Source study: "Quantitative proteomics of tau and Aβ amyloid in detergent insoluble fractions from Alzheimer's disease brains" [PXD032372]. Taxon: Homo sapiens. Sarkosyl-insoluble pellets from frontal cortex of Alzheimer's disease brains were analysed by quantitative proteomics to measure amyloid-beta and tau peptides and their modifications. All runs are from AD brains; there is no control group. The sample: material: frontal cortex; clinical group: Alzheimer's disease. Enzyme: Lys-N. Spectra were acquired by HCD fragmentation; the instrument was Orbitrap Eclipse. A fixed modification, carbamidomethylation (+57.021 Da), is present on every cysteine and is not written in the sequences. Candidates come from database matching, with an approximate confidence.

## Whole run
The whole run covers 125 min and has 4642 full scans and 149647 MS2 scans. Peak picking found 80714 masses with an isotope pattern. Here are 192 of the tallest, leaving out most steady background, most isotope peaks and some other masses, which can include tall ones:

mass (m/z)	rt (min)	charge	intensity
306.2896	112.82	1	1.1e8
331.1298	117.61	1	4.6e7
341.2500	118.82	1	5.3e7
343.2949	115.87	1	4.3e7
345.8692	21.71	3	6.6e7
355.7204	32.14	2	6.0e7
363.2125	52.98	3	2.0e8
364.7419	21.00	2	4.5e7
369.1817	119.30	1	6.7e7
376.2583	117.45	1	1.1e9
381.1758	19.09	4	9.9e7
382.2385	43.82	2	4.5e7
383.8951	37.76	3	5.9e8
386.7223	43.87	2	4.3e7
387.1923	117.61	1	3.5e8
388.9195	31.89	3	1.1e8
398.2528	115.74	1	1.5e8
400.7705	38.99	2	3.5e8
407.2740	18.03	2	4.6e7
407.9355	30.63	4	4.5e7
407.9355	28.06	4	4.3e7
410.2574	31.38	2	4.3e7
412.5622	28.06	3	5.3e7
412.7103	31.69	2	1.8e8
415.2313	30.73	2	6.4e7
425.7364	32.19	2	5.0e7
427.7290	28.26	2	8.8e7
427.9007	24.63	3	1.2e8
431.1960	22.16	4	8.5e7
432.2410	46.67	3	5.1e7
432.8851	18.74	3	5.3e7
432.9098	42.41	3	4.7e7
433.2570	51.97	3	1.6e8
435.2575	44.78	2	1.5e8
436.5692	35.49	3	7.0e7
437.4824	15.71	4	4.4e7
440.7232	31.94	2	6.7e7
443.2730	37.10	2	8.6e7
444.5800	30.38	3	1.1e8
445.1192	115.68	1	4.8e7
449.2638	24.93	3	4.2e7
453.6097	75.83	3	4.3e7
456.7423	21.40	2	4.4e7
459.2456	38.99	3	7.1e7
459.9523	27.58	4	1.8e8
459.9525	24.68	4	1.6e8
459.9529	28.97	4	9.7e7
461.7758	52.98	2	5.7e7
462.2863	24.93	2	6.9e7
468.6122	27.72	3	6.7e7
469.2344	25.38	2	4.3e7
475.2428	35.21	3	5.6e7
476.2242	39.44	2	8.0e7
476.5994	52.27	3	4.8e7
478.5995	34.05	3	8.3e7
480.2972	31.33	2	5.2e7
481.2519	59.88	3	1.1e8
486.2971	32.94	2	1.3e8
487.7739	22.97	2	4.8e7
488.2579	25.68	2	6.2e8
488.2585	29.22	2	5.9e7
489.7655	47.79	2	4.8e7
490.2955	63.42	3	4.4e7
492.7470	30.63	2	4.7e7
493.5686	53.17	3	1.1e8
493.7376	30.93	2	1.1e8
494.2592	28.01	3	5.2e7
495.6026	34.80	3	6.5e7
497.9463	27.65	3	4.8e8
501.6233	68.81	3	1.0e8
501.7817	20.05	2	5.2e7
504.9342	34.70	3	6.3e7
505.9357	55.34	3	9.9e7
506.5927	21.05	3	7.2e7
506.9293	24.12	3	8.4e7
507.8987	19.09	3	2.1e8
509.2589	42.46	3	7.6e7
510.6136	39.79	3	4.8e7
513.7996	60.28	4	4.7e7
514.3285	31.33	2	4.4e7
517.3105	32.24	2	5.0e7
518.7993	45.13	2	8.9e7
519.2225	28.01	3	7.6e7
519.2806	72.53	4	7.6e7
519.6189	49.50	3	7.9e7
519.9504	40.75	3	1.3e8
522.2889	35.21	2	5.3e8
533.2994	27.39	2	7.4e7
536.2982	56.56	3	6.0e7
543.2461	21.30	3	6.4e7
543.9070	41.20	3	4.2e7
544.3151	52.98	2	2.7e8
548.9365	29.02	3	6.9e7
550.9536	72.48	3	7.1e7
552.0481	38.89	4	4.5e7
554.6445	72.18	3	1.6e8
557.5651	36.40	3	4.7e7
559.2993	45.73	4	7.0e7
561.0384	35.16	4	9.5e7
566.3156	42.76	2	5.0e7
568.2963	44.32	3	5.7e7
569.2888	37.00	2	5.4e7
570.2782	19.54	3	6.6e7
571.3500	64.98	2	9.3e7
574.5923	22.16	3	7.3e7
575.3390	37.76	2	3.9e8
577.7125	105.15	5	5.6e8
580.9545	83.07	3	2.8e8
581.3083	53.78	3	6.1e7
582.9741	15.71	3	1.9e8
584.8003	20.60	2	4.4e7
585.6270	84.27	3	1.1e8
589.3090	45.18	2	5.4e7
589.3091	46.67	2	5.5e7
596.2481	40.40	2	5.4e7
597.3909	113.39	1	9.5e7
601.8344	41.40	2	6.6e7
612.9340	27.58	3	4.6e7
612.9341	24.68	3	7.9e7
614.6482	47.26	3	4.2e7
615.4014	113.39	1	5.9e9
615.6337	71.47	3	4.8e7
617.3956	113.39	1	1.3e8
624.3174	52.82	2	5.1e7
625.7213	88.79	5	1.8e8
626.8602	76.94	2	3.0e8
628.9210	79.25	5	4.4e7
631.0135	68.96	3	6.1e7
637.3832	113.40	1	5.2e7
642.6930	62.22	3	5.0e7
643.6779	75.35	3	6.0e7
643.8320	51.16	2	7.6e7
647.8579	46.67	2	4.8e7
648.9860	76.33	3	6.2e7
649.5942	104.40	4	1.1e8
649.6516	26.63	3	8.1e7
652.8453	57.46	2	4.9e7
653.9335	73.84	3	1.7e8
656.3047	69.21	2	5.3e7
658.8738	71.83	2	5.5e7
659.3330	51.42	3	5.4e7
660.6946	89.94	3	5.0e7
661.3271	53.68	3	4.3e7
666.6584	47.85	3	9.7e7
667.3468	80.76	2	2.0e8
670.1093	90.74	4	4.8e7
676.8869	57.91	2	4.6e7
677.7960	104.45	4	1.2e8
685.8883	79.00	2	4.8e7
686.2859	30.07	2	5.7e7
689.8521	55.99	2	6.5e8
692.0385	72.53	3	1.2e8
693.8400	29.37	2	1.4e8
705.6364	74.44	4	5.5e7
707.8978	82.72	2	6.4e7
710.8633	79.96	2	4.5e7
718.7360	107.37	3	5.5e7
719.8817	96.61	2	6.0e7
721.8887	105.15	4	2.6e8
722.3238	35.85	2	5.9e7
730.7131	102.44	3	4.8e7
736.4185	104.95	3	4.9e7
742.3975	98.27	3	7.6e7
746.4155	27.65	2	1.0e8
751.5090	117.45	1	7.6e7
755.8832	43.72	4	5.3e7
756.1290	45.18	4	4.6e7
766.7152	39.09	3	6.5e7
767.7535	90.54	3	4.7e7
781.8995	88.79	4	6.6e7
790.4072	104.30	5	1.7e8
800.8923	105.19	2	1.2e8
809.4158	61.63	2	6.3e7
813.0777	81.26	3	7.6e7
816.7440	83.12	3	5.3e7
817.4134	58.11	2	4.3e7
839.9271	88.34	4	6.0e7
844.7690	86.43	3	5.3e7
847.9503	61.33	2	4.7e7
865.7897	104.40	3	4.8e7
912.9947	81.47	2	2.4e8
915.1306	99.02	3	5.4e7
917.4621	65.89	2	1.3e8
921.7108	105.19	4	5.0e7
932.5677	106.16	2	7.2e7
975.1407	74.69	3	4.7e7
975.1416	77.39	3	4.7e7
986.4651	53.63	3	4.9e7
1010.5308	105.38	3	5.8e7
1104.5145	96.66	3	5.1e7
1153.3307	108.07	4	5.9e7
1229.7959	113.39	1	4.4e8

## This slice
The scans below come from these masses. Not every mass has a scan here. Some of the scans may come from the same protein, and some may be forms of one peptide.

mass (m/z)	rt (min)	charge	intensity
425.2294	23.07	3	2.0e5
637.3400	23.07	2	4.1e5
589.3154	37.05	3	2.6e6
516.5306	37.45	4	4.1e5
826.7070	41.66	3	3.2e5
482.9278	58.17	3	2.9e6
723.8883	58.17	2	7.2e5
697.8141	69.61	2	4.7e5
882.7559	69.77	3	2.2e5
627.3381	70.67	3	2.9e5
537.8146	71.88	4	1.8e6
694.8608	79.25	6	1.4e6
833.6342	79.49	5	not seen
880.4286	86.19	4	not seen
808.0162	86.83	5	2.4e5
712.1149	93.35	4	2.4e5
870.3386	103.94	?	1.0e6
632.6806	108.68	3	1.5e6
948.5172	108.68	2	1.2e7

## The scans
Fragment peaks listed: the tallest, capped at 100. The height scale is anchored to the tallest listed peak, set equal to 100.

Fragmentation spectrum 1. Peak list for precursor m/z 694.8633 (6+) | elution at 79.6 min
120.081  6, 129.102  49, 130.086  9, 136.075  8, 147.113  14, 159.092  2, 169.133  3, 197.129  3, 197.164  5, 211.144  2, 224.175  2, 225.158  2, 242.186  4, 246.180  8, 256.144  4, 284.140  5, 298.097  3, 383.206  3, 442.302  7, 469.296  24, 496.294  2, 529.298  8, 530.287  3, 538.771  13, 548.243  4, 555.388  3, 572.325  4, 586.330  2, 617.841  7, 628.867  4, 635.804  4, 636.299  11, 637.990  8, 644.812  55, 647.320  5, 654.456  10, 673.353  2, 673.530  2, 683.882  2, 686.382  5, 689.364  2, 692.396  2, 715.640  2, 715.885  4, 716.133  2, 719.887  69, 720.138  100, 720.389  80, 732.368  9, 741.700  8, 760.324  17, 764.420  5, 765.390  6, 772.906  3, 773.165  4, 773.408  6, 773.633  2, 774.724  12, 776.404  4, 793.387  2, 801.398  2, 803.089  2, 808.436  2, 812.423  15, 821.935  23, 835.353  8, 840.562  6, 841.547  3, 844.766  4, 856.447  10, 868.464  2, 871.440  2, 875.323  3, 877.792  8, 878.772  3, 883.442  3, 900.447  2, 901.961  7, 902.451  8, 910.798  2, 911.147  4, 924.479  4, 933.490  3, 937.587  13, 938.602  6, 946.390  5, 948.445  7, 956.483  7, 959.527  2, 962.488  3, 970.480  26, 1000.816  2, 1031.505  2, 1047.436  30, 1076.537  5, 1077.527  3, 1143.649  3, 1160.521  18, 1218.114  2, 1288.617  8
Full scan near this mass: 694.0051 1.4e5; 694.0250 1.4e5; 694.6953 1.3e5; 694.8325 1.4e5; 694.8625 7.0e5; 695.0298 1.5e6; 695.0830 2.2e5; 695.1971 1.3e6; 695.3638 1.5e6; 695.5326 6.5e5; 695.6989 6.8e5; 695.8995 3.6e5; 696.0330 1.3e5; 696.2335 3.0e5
Possible identities:
* KLTADFREDPDPRKVNLGVGAYRTDDCHPWVLPVVK, probability 0.90
Peak assignments: 120.081 is immonium F, 129.102 is y(1)-H2O, 130.086 is y(1)-NH3, 136.075 is immonium Y, 147.113 is y(1), 159.092 is immonium W, 224.175 is b(2)-H2O, 225.158 is b(2)-NH3, 242.186 is b(2), 246.180 is y(2), 256.144 is b(5)-H2O++, 383.206 is internal PWV, 442.302 is y(4), 469.296 is y(8)++, 496.294 is internal PWVL, 529.298 is b(5), 538.771 is b(9)++, 548.243 is internal DFRE, 555.388 is y(5), 617.841 is y(10)++, 635.804 is b(11)-H2O++, 636.299 is b(11)-NH3++, 644.812 is b(11)++, 654.456 is y(6), 937.587 is y(8), 1076.537 is b(9), 1288.617 is b(11)

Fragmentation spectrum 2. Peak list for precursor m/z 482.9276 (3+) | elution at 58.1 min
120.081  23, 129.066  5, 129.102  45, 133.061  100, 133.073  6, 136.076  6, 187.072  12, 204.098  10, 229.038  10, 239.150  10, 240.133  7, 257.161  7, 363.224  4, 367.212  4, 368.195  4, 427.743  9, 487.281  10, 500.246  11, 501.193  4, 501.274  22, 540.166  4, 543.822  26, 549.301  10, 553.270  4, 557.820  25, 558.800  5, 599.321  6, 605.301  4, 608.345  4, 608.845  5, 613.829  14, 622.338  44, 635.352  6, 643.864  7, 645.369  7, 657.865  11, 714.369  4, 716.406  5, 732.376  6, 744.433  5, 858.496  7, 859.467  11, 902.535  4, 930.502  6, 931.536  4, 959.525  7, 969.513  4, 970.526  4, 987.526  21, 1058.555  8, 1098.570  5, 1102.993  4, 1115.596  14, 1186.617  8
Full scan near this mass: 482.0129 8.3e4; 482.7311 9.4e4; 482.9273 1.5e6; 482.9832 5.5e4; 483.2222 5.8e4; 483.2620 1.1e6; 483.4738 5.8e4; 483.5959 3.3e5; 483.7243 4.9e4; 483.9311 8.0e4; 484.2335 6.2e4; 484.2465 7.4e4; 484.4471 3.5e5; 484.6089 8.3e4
Possible identities:
* KQQDVVRFLEAN, probability 0.99
Peak assignments: 120.081 is b(2)-H2O++, 133.061 is y(1), 187.072 is y(2)-NH3, 204.098 is y(2), 239.150 is b(2)-H2O, 240.133 is b(2)-NH3, 257.161 is b(2), 367.212 is b(3)-H2O, 368.195 is b(3)-NH3, 427.743 is b(7)++, 500.246 is b(4), 501.274 is b(8)++, 549.301 is b(9)-NH3++, 557.820 is b(9)++, 599.321 is b(5), 613.829 is b(10)-NH3++, 622.338 is b(10)++, 657.865 is b(11)++, 732.376 is y(6)-NH3, 930.502 is y(8)-NH3

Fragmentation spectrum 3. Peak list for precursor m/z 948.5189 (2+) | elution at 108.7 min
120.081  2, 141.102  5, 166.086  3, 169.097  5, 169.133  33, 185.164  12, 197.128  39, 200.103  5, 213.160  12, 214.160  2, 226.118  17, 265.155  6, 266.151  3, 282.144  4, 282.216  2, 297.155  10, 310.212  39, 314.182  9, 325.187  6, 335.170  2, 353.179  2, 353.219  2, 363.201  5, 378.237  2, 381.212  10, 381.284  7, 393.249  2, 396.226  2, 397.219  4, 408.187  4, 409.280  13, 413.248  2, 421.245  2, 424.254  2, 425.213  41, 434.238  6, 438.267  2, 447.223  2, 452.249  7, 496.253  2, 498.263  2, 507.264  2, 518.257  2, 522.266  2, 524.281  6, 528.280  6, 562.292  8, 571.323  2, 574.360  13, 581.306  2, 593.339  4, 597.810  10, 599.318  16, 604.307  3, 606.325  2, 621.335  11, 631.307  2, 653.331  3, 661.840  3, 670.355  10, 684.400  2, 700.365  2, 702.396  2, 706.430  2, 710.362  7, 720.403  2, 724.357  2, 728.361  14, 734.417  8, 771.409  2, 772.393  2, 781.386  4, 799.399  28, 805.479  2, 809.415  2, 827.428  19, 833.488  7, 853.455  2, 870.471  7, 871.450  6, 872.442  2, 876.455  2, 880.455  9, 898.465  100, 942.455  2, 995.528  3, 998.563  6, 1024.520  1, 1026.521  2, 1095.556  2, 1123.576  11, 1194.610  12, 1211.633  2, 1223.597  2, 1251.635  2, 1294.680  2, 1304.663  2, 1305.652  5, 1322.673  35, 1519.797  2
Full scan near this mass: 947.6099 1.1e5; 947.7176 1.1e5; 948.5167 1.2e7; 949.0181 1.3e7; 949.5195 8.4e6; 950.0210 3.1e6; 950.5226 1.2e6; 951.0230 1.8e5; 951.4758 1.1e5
Possible identities:
* APPSVFAEVPQAQPVLVF, probability 0.99
Peak assignments: 120.081 is immonium F, 141.102 is a(2), 166.086 is y(1), 169.097 is b(2), 265.155 is y(2), 266.151 is b(3), 282.144 is internal PPS, 297.155 is internal PQA, 310.212 is internal PVL, 325.187 is a(4), 335.170 is b(4)-H2O, 353.179 is b(4), 378.237 is y(3), 381.212 is internal PPSV, 396.226 is internal VPQA, 409.280 is internal PVLV, 424.254 is a(5), 425.213 is internal PQAQ, 434.238 is b(5)-H2O, 438.267 is internal QPVL, 447.223 is internal VFAE, 452.249 is b(5), 522.266 is internal PQAQP, 528.280 is internal PPSVF, 571.323 is a(6), 574.360 is y(5), 581.306 is b(6)-H2O, 599.318 is b(6), 621.335 is internal PQAQPV, 631.307 is internal PSVFAE, 670.355 is b(7), 781.386 is b(8)-H2O, 799.399 is b(8), 870.471 is a(9), 880.455 is b(9)-H2O, 898.465 is b(9), 995.528 is b(10), 998.563 is y(9), 1123.576 is b(11), 1194.610 is b(12), 1294.680 is a(13), 1304.663 is b(13)-H2O, 1305.652 is b(13)-NH3, 1322.673 is b(13)

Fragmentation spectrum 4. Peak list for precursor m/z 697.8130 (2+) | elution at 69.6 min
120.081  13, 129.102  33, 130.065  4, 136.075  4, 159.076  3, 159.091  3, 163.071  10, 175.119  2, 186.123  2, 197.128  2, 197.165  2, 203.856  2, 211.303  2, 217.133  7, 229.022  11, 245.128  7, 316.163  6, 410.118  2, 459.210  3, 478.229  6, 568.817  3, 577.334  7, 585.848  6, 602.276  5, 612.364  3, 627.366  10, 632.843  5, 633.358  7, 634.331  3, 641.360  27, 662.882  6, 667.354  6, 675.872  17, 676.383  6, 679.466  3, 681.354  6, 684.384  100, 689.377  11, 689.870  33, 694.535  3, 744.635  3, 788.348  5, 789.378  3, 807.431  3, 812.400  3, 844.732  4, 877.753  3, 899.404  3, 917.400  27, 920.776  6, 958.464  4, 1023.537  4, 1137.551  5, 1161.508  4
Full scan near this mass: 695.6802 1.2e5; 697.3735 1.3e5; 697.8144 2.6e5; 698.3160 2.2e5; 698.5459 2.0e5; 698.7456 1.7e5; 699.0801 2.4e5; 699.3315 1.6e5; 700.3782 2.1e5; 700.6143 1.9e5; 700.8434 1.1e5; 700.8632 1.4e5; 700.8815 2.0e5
Possible identities:
* KAADDTWEPFASG, probability 0.90
Peak assignments: 120.081 is immonium F, 159.091 is immonium W, 163.071 is y(2), 459.210 is b(8)++, 478.229 is y(5), 602.276 is b(6), 788.348 is b(7), 899.404 is b(8)-H2O, 917.400 is b(8), 1161.508 is b(10)

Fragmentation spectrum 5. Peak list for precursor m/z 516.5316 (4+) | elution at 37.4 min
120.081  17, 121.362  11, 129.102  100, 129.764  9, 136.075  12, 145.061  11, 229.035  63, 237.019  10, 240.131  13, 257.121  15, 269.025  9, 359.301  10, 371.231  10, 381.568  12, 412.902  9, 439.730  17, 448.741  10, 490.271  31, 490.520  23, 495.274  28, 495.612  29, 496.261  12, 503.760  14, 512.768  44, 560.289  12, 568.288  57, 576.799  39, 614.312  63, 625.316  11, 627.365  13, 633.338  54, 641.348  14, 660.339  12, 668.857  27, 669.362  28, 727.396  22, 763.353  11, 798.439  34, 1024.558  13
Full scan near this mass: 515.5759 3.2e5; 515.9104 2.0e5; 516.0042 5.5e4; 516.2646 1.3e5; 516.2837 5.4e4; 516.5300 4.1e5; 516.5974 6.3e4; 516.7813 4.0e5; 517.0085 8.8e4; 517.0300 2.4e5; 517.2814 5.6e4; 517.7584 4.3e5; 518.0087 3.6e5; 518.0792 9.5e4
Possible identities:
* KELQDLALQGAKERAHQQ, probability 0.90
Peak assignments: 240.131 is b(2)-H2O, 371.231 is b(3), 439.730 is y(7)-H2O++, 448.741 is y(7)++, 503.760 is y(9)-H2O++, 512.768 is y(9)++, 568.288 is y(10)-NH3++, 576.799 is y(10)++, 614.312 is b(5), 633.338 is y(11)++, 660.339 is y(12)-NH3++, 668.857 is y(12)++, 669.362 is y(12)++ isotope, 727.396 is b(6), 798.439 is b(7)

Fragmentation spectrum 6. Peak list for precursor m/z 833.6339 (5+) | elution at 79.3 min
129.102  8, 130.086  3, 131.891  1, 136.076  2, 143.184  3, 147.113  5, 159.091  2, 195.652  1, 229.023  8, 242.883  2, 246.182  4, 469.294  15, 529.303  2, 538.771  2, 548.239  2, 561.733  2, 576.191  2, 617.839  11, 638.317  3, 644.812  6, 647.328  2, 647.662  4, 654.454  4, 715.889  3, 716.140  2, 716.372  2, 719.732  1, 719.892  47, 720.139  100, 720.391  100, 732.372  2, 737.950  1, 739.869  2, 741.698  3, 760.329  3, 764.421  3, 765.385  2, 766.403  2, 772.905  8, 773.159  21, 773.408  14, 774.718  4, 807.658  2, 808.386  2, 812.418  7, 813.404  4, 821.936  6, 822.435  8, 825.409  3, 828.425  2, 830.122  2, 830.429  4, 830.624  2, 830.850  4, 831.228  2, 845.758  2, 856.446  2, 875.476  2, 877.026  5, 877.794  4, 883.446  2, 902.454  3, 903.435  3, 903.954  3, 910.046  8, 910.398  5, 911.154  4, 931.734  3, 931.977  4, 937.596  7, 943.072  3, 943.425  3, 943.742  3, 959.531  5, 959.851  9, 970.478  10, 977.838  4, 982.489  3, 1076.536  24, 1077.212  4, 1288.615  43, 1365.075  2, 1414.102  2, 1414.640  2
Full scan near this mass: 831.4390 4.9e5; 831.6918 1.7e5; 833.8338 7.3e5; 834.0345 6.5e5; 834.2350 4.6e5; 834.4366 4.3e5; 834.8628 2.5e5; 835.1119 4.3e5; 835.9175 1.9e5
The same neutral mass as scan 1, in a different charge state and at about the same time. Recurring here: that scan's b(11), b(11)++, y(1), y(2), y(6), y(8), y(8)++ and y(10)++.
Possible identities:
* KLTADFREDPDPRKVNLGVGAYRTDDCHPWVLPVVK, probability 0.60
Peak assignments: 129.102 is y(1)-H2O, 130.086 is y(1)-NH3, 136.076 is immonium Y, 147.113 is y(1), 159.091 is immonium W, 246.182 is y(2), 469.294 is y(8)++, 529.303 is b(5), 538.771 is b(9)++, 617.839 is y(10)++, 644.812 is b(11)++, 654.454 is y(6), 937.596 is y(8), 959.531 is y(25)+++, 1076.536 is b(9), 1288.615 is b(11)

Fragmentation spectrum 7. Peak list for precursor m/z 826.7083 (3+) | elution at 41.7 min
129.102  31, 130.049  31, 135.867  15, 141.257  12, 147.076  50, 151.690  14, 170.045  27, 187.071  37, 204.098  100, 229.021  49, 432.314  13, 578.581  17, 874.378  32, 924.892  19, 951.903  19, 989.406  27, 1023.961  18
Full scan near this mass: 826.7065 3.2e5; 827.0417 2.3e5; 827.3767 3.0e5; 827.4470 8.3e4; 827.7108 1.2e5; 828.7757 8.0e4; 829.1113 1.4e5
Possible identities:
* KVDEDSAEDTQSNDGKEVVEVGQ, probability 0.90
Peak assignments: 130.049 is y(1)-NH3, 147.076 is y(1), 187.071 is y(2)-NH3, 204.098 is y(2), 874.378 is b(8), 924.892 is b(17)++, 989.406 is b(9), 1023.961 is b(19)++

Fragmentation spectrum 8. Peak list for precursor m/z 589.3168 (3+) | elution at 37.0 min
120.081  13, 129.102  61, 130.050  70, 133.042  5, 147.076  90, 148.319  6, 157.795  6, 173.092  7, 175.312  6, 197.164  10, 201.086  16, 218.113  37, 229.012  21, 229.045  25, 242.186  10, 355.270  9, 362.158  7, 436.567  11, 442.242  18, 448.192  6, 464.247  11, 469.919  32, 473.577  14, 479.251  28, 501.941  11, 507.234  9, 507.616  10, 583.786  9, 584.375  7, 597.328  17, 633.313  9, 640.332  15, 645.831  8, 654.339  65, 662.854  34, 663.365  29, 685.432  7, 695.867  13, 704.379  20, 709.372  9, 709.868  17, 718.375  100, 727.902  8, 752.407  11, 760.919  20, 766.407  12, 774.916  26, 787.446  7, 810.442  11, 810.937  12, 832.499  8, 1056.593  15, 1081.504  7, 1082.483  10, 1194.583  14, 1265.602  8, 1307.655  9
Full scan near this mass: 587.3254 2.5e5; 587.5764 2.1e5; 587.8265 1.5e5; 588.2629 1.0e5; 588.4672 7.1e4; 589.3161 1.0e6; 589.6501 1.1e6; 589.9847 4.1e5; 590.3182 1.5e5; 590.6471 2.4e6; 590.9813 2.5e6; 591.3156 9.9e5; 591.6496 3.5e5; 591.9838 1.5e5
Possible identities:
* KLITQTFSHHNQLAQ, probability 0.99
Peak assignments: 120.081 is immonium F, 130.050 is y(1)-NH3, 147.076 is y(1), 201.086 is y(2)-NH3, 218.113 is y(2), 242.186 is b(2), 355.270 is b(3), 362.158 is internal SHH, 584.375 is b(5), 597.328 is b(10)++, 645.831 is b(11)-NH3++, 654.339 is b(11)++, 685.432 is b(6), 709.372 is b(12)-H2O++, 709.868 is b(12)-NH3++, 718.375 is b(12)++, 766.407 is b(13)-NH3++, 774.916 is b(13)++, 810.442 is b(14)++, 810.937 is b(14)++ isotope, 832.499 is b(7), 1056.593 is b(9), 1081.504 is y(9)

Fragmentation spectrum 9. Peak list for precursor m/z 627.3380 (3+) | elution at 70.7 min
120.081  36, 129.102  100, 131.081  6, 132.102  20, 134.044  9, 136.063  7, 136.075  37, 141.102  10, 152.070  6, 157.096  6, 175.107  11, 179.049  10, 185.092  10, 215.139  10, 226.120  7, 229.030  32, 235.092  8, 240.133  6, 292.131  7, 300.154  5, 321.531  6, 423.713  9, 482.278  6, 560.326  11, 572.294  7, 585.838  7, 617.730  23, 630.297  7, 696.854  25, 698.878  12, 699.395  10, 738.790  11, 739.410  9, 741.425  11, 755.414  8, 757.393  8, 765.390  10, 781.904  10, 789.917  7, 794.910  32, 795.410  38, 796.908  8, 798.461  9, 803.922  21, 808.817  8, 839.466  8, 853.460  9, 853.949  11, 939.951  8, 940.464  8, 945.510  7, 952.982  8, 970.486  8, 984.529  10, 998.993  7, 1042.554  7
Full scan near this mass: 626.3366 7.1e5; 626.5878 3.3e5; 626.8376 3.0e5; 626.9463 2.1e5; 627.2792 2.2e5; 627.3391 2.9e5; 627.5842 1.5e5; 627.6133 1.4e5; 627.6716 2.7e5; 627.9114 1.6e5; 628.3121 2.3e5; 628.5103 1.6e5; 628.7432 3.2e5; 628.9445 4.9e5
Possible identities:
* KNFGLYNERVGNLTVVG, probability 0.90
Peak assignments: 120.081 is immonium F, 136.075 is immonium Y, 175.107 is y(2), 226.120 is b(2)-NH3, 560.326 is b(5), 696.854 is b(12)++, 741.425 is y(8)-NH3, 794.910 is b(14)-H2O++, 795.410 is b(14)-NH3++, 803.922 is b(14)++, 853.460 is b(15)++

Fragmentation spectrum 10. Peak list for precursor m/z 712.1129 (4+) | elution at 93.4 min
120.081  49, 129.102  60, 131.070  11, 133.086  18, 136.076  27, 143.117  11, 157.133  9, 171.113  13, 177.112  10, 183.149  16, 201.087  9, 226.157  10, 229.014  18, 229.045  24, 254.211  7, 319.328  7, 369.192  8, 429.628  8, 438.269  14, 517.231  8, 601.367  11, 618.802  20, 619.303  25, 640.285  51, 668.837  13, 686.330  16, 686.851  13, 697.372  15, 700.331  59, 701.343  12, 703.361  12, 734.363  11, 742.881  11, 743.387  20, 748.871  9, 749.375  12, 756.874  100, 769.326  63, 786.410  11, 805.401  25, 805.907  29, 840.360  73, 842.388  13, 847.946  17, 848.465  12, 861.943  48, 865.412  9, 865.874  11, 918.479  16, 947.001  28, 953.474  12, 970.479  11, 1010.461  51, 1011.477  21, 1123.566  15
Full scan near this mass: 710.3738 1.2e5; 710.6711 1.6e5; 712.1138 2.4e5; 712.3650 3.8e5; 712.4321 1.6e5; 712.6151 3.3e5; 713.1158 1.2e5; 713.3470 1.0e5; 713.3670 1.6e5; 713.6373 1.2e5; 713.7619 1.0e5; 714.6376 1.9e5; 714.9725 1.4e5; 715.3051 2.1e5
Possible identities:
* KIANDNSLNHEYLPILGLAEFRSCA, probability 0.90
Peak assignments: 120.081 is immonium F, 136.076 is immonium Y, 143.117 is internal LG-CO, 171.113 is internal LG, 201.087 is internal AE, 618.802 is b(11)++, 619.303 is b(11)++ isotope, 640.285 is y(5), 700.331 is b(12)++, 756.874 is b(13)++, 769.326 is y(6), 805.401 is b(14)++, 805.907 is b(14)++ isotope, 840.360 is y(7), 861.943 is b(15)++, 918.479 is b(16)++, 947.001 is b(17)++, 953.474 is b(9)-NH3, 970.479 is b(9), 1010.461 is y(9), 1123.566 is y(10)

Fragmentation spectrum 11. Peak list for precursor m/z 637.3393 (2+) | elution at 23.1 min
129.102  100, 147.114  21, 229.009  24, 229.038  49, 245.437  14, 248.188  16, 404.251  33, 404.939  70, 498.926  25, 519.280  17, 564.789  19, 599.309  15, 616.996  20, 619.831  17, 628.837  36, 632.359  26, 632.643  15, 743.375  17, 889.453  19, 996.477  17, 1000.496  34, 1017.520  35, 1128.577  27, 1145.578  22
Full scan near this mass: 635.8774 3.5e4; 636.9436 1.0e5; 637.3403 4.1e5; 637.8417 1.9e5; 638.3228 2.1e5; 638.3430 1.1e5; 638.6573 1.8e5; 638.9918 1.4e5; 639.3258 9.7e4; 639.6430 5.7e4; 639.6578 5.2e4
Possible identities:
* KQQQELDGSLK, probability 0.99
Peak assignments: 129.102 is y(1)-H2O, 147.114 is y(1), 404.251 is y(4), 519.280 is y(5), 564.789 is y(10)-NH3++, 628.837 is parent-NH3++, 632.359 is y(6), 889.453 is y(8), 996.477 is b(9)-H2O, 1000.496 is y(9)-NH3, 1017.520 is y(9), 1145.578 is y(10)

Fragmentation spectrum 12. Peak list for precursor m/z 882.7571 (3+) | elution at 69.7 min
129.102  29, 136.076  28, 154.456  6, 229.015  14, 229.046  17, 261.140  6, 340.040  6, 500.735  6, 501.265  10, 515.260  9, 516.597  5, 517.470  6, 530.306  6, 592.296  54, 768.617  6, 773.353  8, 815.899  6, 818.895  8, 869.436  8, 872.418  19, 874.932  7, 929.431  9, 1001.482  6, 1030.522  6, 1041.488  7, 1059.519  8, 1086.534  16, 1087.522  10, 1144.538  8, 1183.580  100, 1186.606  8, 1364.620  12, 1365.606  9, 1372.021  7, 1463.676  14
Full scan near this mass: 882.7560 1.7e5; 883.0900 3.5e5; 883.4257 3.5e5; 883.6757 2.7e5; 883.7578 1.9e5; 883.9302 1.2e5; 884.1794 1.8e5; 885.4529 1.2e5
Possible identities:
* KAENNSEVGASGYGVPGPTWDRGANL, probability 0.90
Peak assignments: 136.076 is immonium Y, 500.735 is b(10)++, 515.260 is y(9)++, 530.306 is y(5), 592.296 is y(11)++, 773.353 is b(7), 872.418 is b(8), 929.431 is b(9), 1001.482 is b(20)++, 1086.534 is y(10), 1087.522 is b(11), 1144.538 is b(12), 1183.580 is y(11), 1364.620 is b(14), 1463.676 is b(15)

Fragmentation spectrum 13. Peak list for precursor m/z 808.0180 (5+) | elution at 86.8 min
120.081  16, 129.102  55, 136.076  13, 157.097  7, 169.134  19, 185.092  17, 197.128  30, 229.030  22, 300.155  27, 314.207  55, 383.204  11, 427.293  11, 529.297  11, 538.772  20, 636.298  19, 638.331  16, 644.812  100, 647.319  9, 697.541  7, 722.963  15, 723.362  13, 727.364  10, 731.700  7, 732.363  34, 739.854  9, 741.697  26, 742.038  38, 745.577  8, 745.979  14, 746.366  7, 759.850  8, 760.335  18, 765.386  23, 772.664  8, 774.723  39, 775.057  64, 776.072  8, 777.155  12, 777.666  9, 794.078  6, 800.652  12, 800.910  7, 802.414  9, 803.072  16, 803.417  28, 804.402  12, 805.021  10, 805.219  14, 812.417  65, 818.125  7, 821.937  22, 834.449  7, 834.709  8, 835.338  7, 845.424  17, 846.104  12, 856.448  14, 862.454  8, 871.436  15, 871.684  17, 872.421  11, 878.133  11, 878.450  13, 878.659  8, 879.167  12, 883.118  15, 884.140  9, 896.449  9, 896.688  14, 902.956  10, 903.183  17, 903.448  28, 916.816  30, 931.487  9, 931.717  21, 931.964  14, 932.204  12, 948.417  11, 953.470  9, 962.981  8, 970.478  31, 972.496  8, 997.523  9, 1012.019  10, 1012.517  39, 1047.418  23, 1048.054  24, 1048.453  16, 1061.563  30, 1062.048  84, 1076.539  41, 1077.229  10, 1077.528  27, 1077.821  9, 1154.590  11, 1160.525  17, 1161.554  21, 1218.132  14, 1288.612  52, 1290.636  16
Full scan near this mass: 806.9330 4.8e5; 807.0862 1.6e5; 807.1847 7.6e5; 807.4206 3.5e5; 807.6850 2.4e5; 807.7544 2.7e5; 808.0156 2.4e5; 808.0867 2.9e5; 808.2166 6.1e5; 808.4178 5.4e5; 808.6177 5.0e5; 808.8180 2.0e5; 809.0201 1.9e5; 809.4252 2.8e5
Against scan 1, this peptide measures about 128.08 Da lighter. The peaks in common include scan 1's b(5), b(9), b(9)++, b(11) and b(11)++.
Possible identities:
* KLTADFREDPDPRKVNLGVGAYRTDDCHPWVLPVV, probability 0.60
Peak assignments: 120.081 is immonium F, 136.076 is immonium Y, 314.207 is y(3), 383.204 is internal PWV, 427.293 is y(4), 529.297 is b(5), 538.772 is b(9)++, 636.298 is b(11)-NH3++, 644.812 is b(11)++, 916.816 is y(24)+++, 1076.539 is b(9), 1288.612 is b(11)

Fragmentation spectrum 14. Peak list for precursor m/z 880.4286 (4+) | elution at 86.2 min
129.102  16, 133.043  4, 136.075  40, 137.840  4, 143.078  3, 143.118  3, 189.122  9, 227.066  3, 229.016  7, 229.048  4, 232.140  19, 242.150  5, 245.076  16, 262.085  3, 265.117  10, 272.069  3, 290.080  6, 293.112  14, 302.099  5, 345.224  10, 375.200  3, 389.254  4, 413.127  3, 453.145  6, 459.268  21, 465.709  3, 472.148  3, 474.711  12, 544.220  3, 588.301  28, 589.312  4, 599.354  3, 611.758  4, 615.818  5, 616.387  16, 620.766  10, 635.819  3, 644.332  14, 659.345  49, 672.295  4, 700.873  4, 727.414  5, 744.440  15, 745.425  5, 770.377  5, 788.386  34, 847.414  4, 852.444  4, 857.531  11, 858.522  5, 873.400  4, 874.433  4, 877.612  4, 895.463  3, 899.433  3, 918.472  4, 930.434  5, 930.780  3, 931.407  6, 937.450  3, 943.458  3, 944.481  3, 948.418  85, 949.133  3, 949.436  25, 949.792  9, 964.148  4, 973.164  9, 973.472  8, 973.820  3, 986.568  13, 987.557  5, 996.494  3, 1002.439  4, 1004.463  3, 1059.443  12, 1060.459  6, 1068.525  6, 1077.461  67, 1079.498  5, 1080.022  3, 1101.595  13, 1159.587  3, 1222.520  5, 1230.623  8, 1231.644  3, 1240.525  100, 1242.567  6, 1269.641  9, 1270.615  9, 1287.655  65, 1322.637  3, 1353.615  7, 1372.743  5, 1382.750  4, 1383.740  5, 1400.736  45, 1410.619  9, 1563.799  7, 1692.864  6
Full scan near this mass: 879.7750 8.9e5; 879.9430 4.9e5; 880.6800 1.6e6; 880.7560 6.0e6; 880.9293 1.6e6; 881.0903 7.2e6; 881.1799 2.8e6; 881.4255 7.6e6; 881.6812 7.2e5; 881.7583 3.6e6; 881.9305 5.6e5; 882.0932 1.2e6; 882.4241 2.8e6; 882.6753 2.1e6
Possible identities: no reliable match

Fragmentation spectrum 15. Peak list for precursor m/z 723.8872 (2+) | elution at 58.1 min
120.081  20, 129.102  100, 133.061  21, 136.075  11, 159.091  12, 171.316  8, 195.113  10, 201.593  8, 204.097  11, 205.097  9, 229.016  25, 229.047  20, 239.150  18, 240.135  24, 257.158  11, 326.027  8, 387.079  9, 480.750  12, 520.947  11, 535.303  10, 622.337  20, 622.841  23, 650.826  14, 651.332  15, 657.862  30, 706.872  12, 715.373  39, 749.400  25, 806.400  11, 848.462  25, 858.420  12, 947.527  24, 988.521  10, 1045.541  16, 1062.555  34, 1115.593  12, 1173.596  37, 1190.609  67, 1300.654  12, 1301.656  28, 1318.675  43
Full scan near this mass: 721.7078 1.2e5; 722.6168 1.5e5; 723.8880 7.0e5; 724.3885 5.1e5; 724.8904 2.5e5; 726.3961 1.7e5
Same neutral mass as scan 2, in a different charge state and at about the same time. Shared peaks include scan 2's b(2), b(10)++, b(11)++, y(1) and y(2).
Possible identities:
* KQQDVVRFLEAN, probability 0.99
Peak assignments: 120.081 is immonium F, 133.061 is y(1), 204.097 is y(2), 239.150 is b(2)-H2O, 240.135 is b(2)-NH3, 257.158 is b(2), 622.337 is b(10)++, 622.841 is b(10)++ isotope, 650.826 is y(11)-H2O++, 651.332 is y(11)-NH3++, 657.862 is b(11)++, 715.373 is parent-NH3++, 749.400 is y(6), 848.462 is y(7), 947.527 is y(8), 1045.541 is y(9)-NH3, 1062.555 is y(9), 1173.596 is y(10)-NH3, 1190.609 is y(10), 1300.654 is y(11)-H2O, 1301.656 is y(11)-NH3, 1318.675 is y(11)

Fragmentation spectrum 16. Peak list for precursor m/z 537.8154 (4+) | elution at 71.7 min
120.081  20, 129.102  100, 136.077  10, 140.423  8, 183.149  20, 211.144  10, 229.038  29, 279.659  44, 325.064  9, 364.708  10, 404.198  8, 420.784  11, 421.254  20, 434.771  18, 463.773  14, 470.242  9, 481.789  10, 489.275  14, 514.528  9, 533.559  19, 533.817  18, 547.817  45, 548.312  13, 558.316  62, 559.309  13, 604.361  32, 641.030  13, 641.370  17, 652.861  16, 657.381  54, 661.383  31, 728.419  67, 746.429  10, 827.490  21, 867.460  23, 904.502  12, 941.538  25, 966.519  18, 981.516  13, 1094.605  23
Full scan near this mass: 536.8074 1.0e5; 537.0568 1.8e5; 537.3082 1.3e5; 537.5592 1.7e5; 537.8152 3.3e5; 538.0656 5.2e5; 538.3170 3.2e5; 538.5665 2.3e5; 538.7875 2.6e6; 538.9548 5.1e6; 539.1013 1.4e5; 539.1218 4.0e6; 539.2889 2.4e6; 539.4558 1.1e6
Possible identities:
* KVLDAVRGSPAINVAVHVFR, probability 0.99
Peak assignments: 120.081 is immonium F, 211.144 is b(2)-NH3, 279.659 is y(4)++, 364.708 is y(6)++, 421.254 is y(3), 463.773 is b(9)++, 533.559 is parent-NH3++++, 547.817 is b(11)++, 558.316 is y(4), 604.361 is b(12)++, 641.030 is y(18)+++, 641.370 is y(18)+++ isotope, 652.861 is b(13)-NH3++, 657.381 is y(5), 661.383 is b(13)++, 728.419 is y(6), 746.429 is b(15)++, 827.490 is y(7), 904.502 is y(17)++, 941.538 is y(8)

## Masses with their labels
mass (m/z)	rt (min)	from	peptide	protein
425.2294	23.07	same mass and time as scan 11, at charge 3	KQQQELDGSLK	SLK
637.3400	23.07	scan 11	KQQQELDGSLK	SLK
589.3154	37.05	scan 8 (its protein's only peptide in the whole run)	KLITQTFSHHNQLAQ	NUDC (rests on one peptide)
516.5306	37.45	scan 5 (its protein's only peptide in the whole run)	KELQDLALQGAKERAHQQ	CHGA (rests on one peptide)
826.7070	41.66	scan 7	KVDEDSAEDTQSNDGKEVVEVGQ	SLK
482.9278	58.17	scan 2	KQQDVVRFLEAN	SH3BGRL2
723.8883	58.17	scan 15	KQQDVVRFLEAN	SH3BGRL2
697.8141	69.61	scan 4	KAADDTWEPFASG	TTR
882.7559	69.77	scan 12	KAENNSEVGASGYGVPGPTWDRGANL	DHX9
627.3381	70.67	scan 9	KNFGLYNERVGNLTVVG	GOT1
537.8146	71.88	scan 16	KVLDAVRGSPAINVAVHVFR	TTR
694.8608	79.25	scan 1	KLTADFREDPDPRKVNLGVGAYRTDDCHPWVLPVVK	GOT1
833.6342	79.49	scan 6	KLTADFREDPDPRKVNLGVGAYRTDDCHPWVLPVVK (uncertain)	GOT1, if the peptide is right
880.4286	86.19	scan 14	not assigned	-
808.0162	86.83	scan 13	KLTADFREDPDPRKVNLGVGAYRTDDCHPWVLPVV (uncertain)	GOT1, if the peptide is right
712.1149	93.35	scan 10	KIANDNSLNHEYLPILGLAEFRSCA	GOT1
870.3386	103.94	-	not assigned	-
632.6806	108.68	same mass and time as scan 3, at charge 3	APPSVFAEVPQAQPVLVF	GOT1
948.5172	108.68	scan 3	APPSVFAEVPQAQPVLVF	GOT1

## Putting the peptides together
- Scans 1, 3, 9 and 10: 4 peptides of Aspartate aminotransferase, cytoplasmic (GOT1, P17174). These scans cover residues 2-55, 60-84 and 259-275 of its 413 residues. Scans 6 and 13 may belong here too.
- Scans 4 and 16: 2 peptides of Transthyretin (TTR, P02766). These scans cover residues 35-67 of its 147 residues.
- Scans 7 and 11: 2 peptides of STE20-like serine/threonine-protein kinase (SLK, Q9H2G2). These scans cover residues 560-582 and 966-976 of its 1235 residues.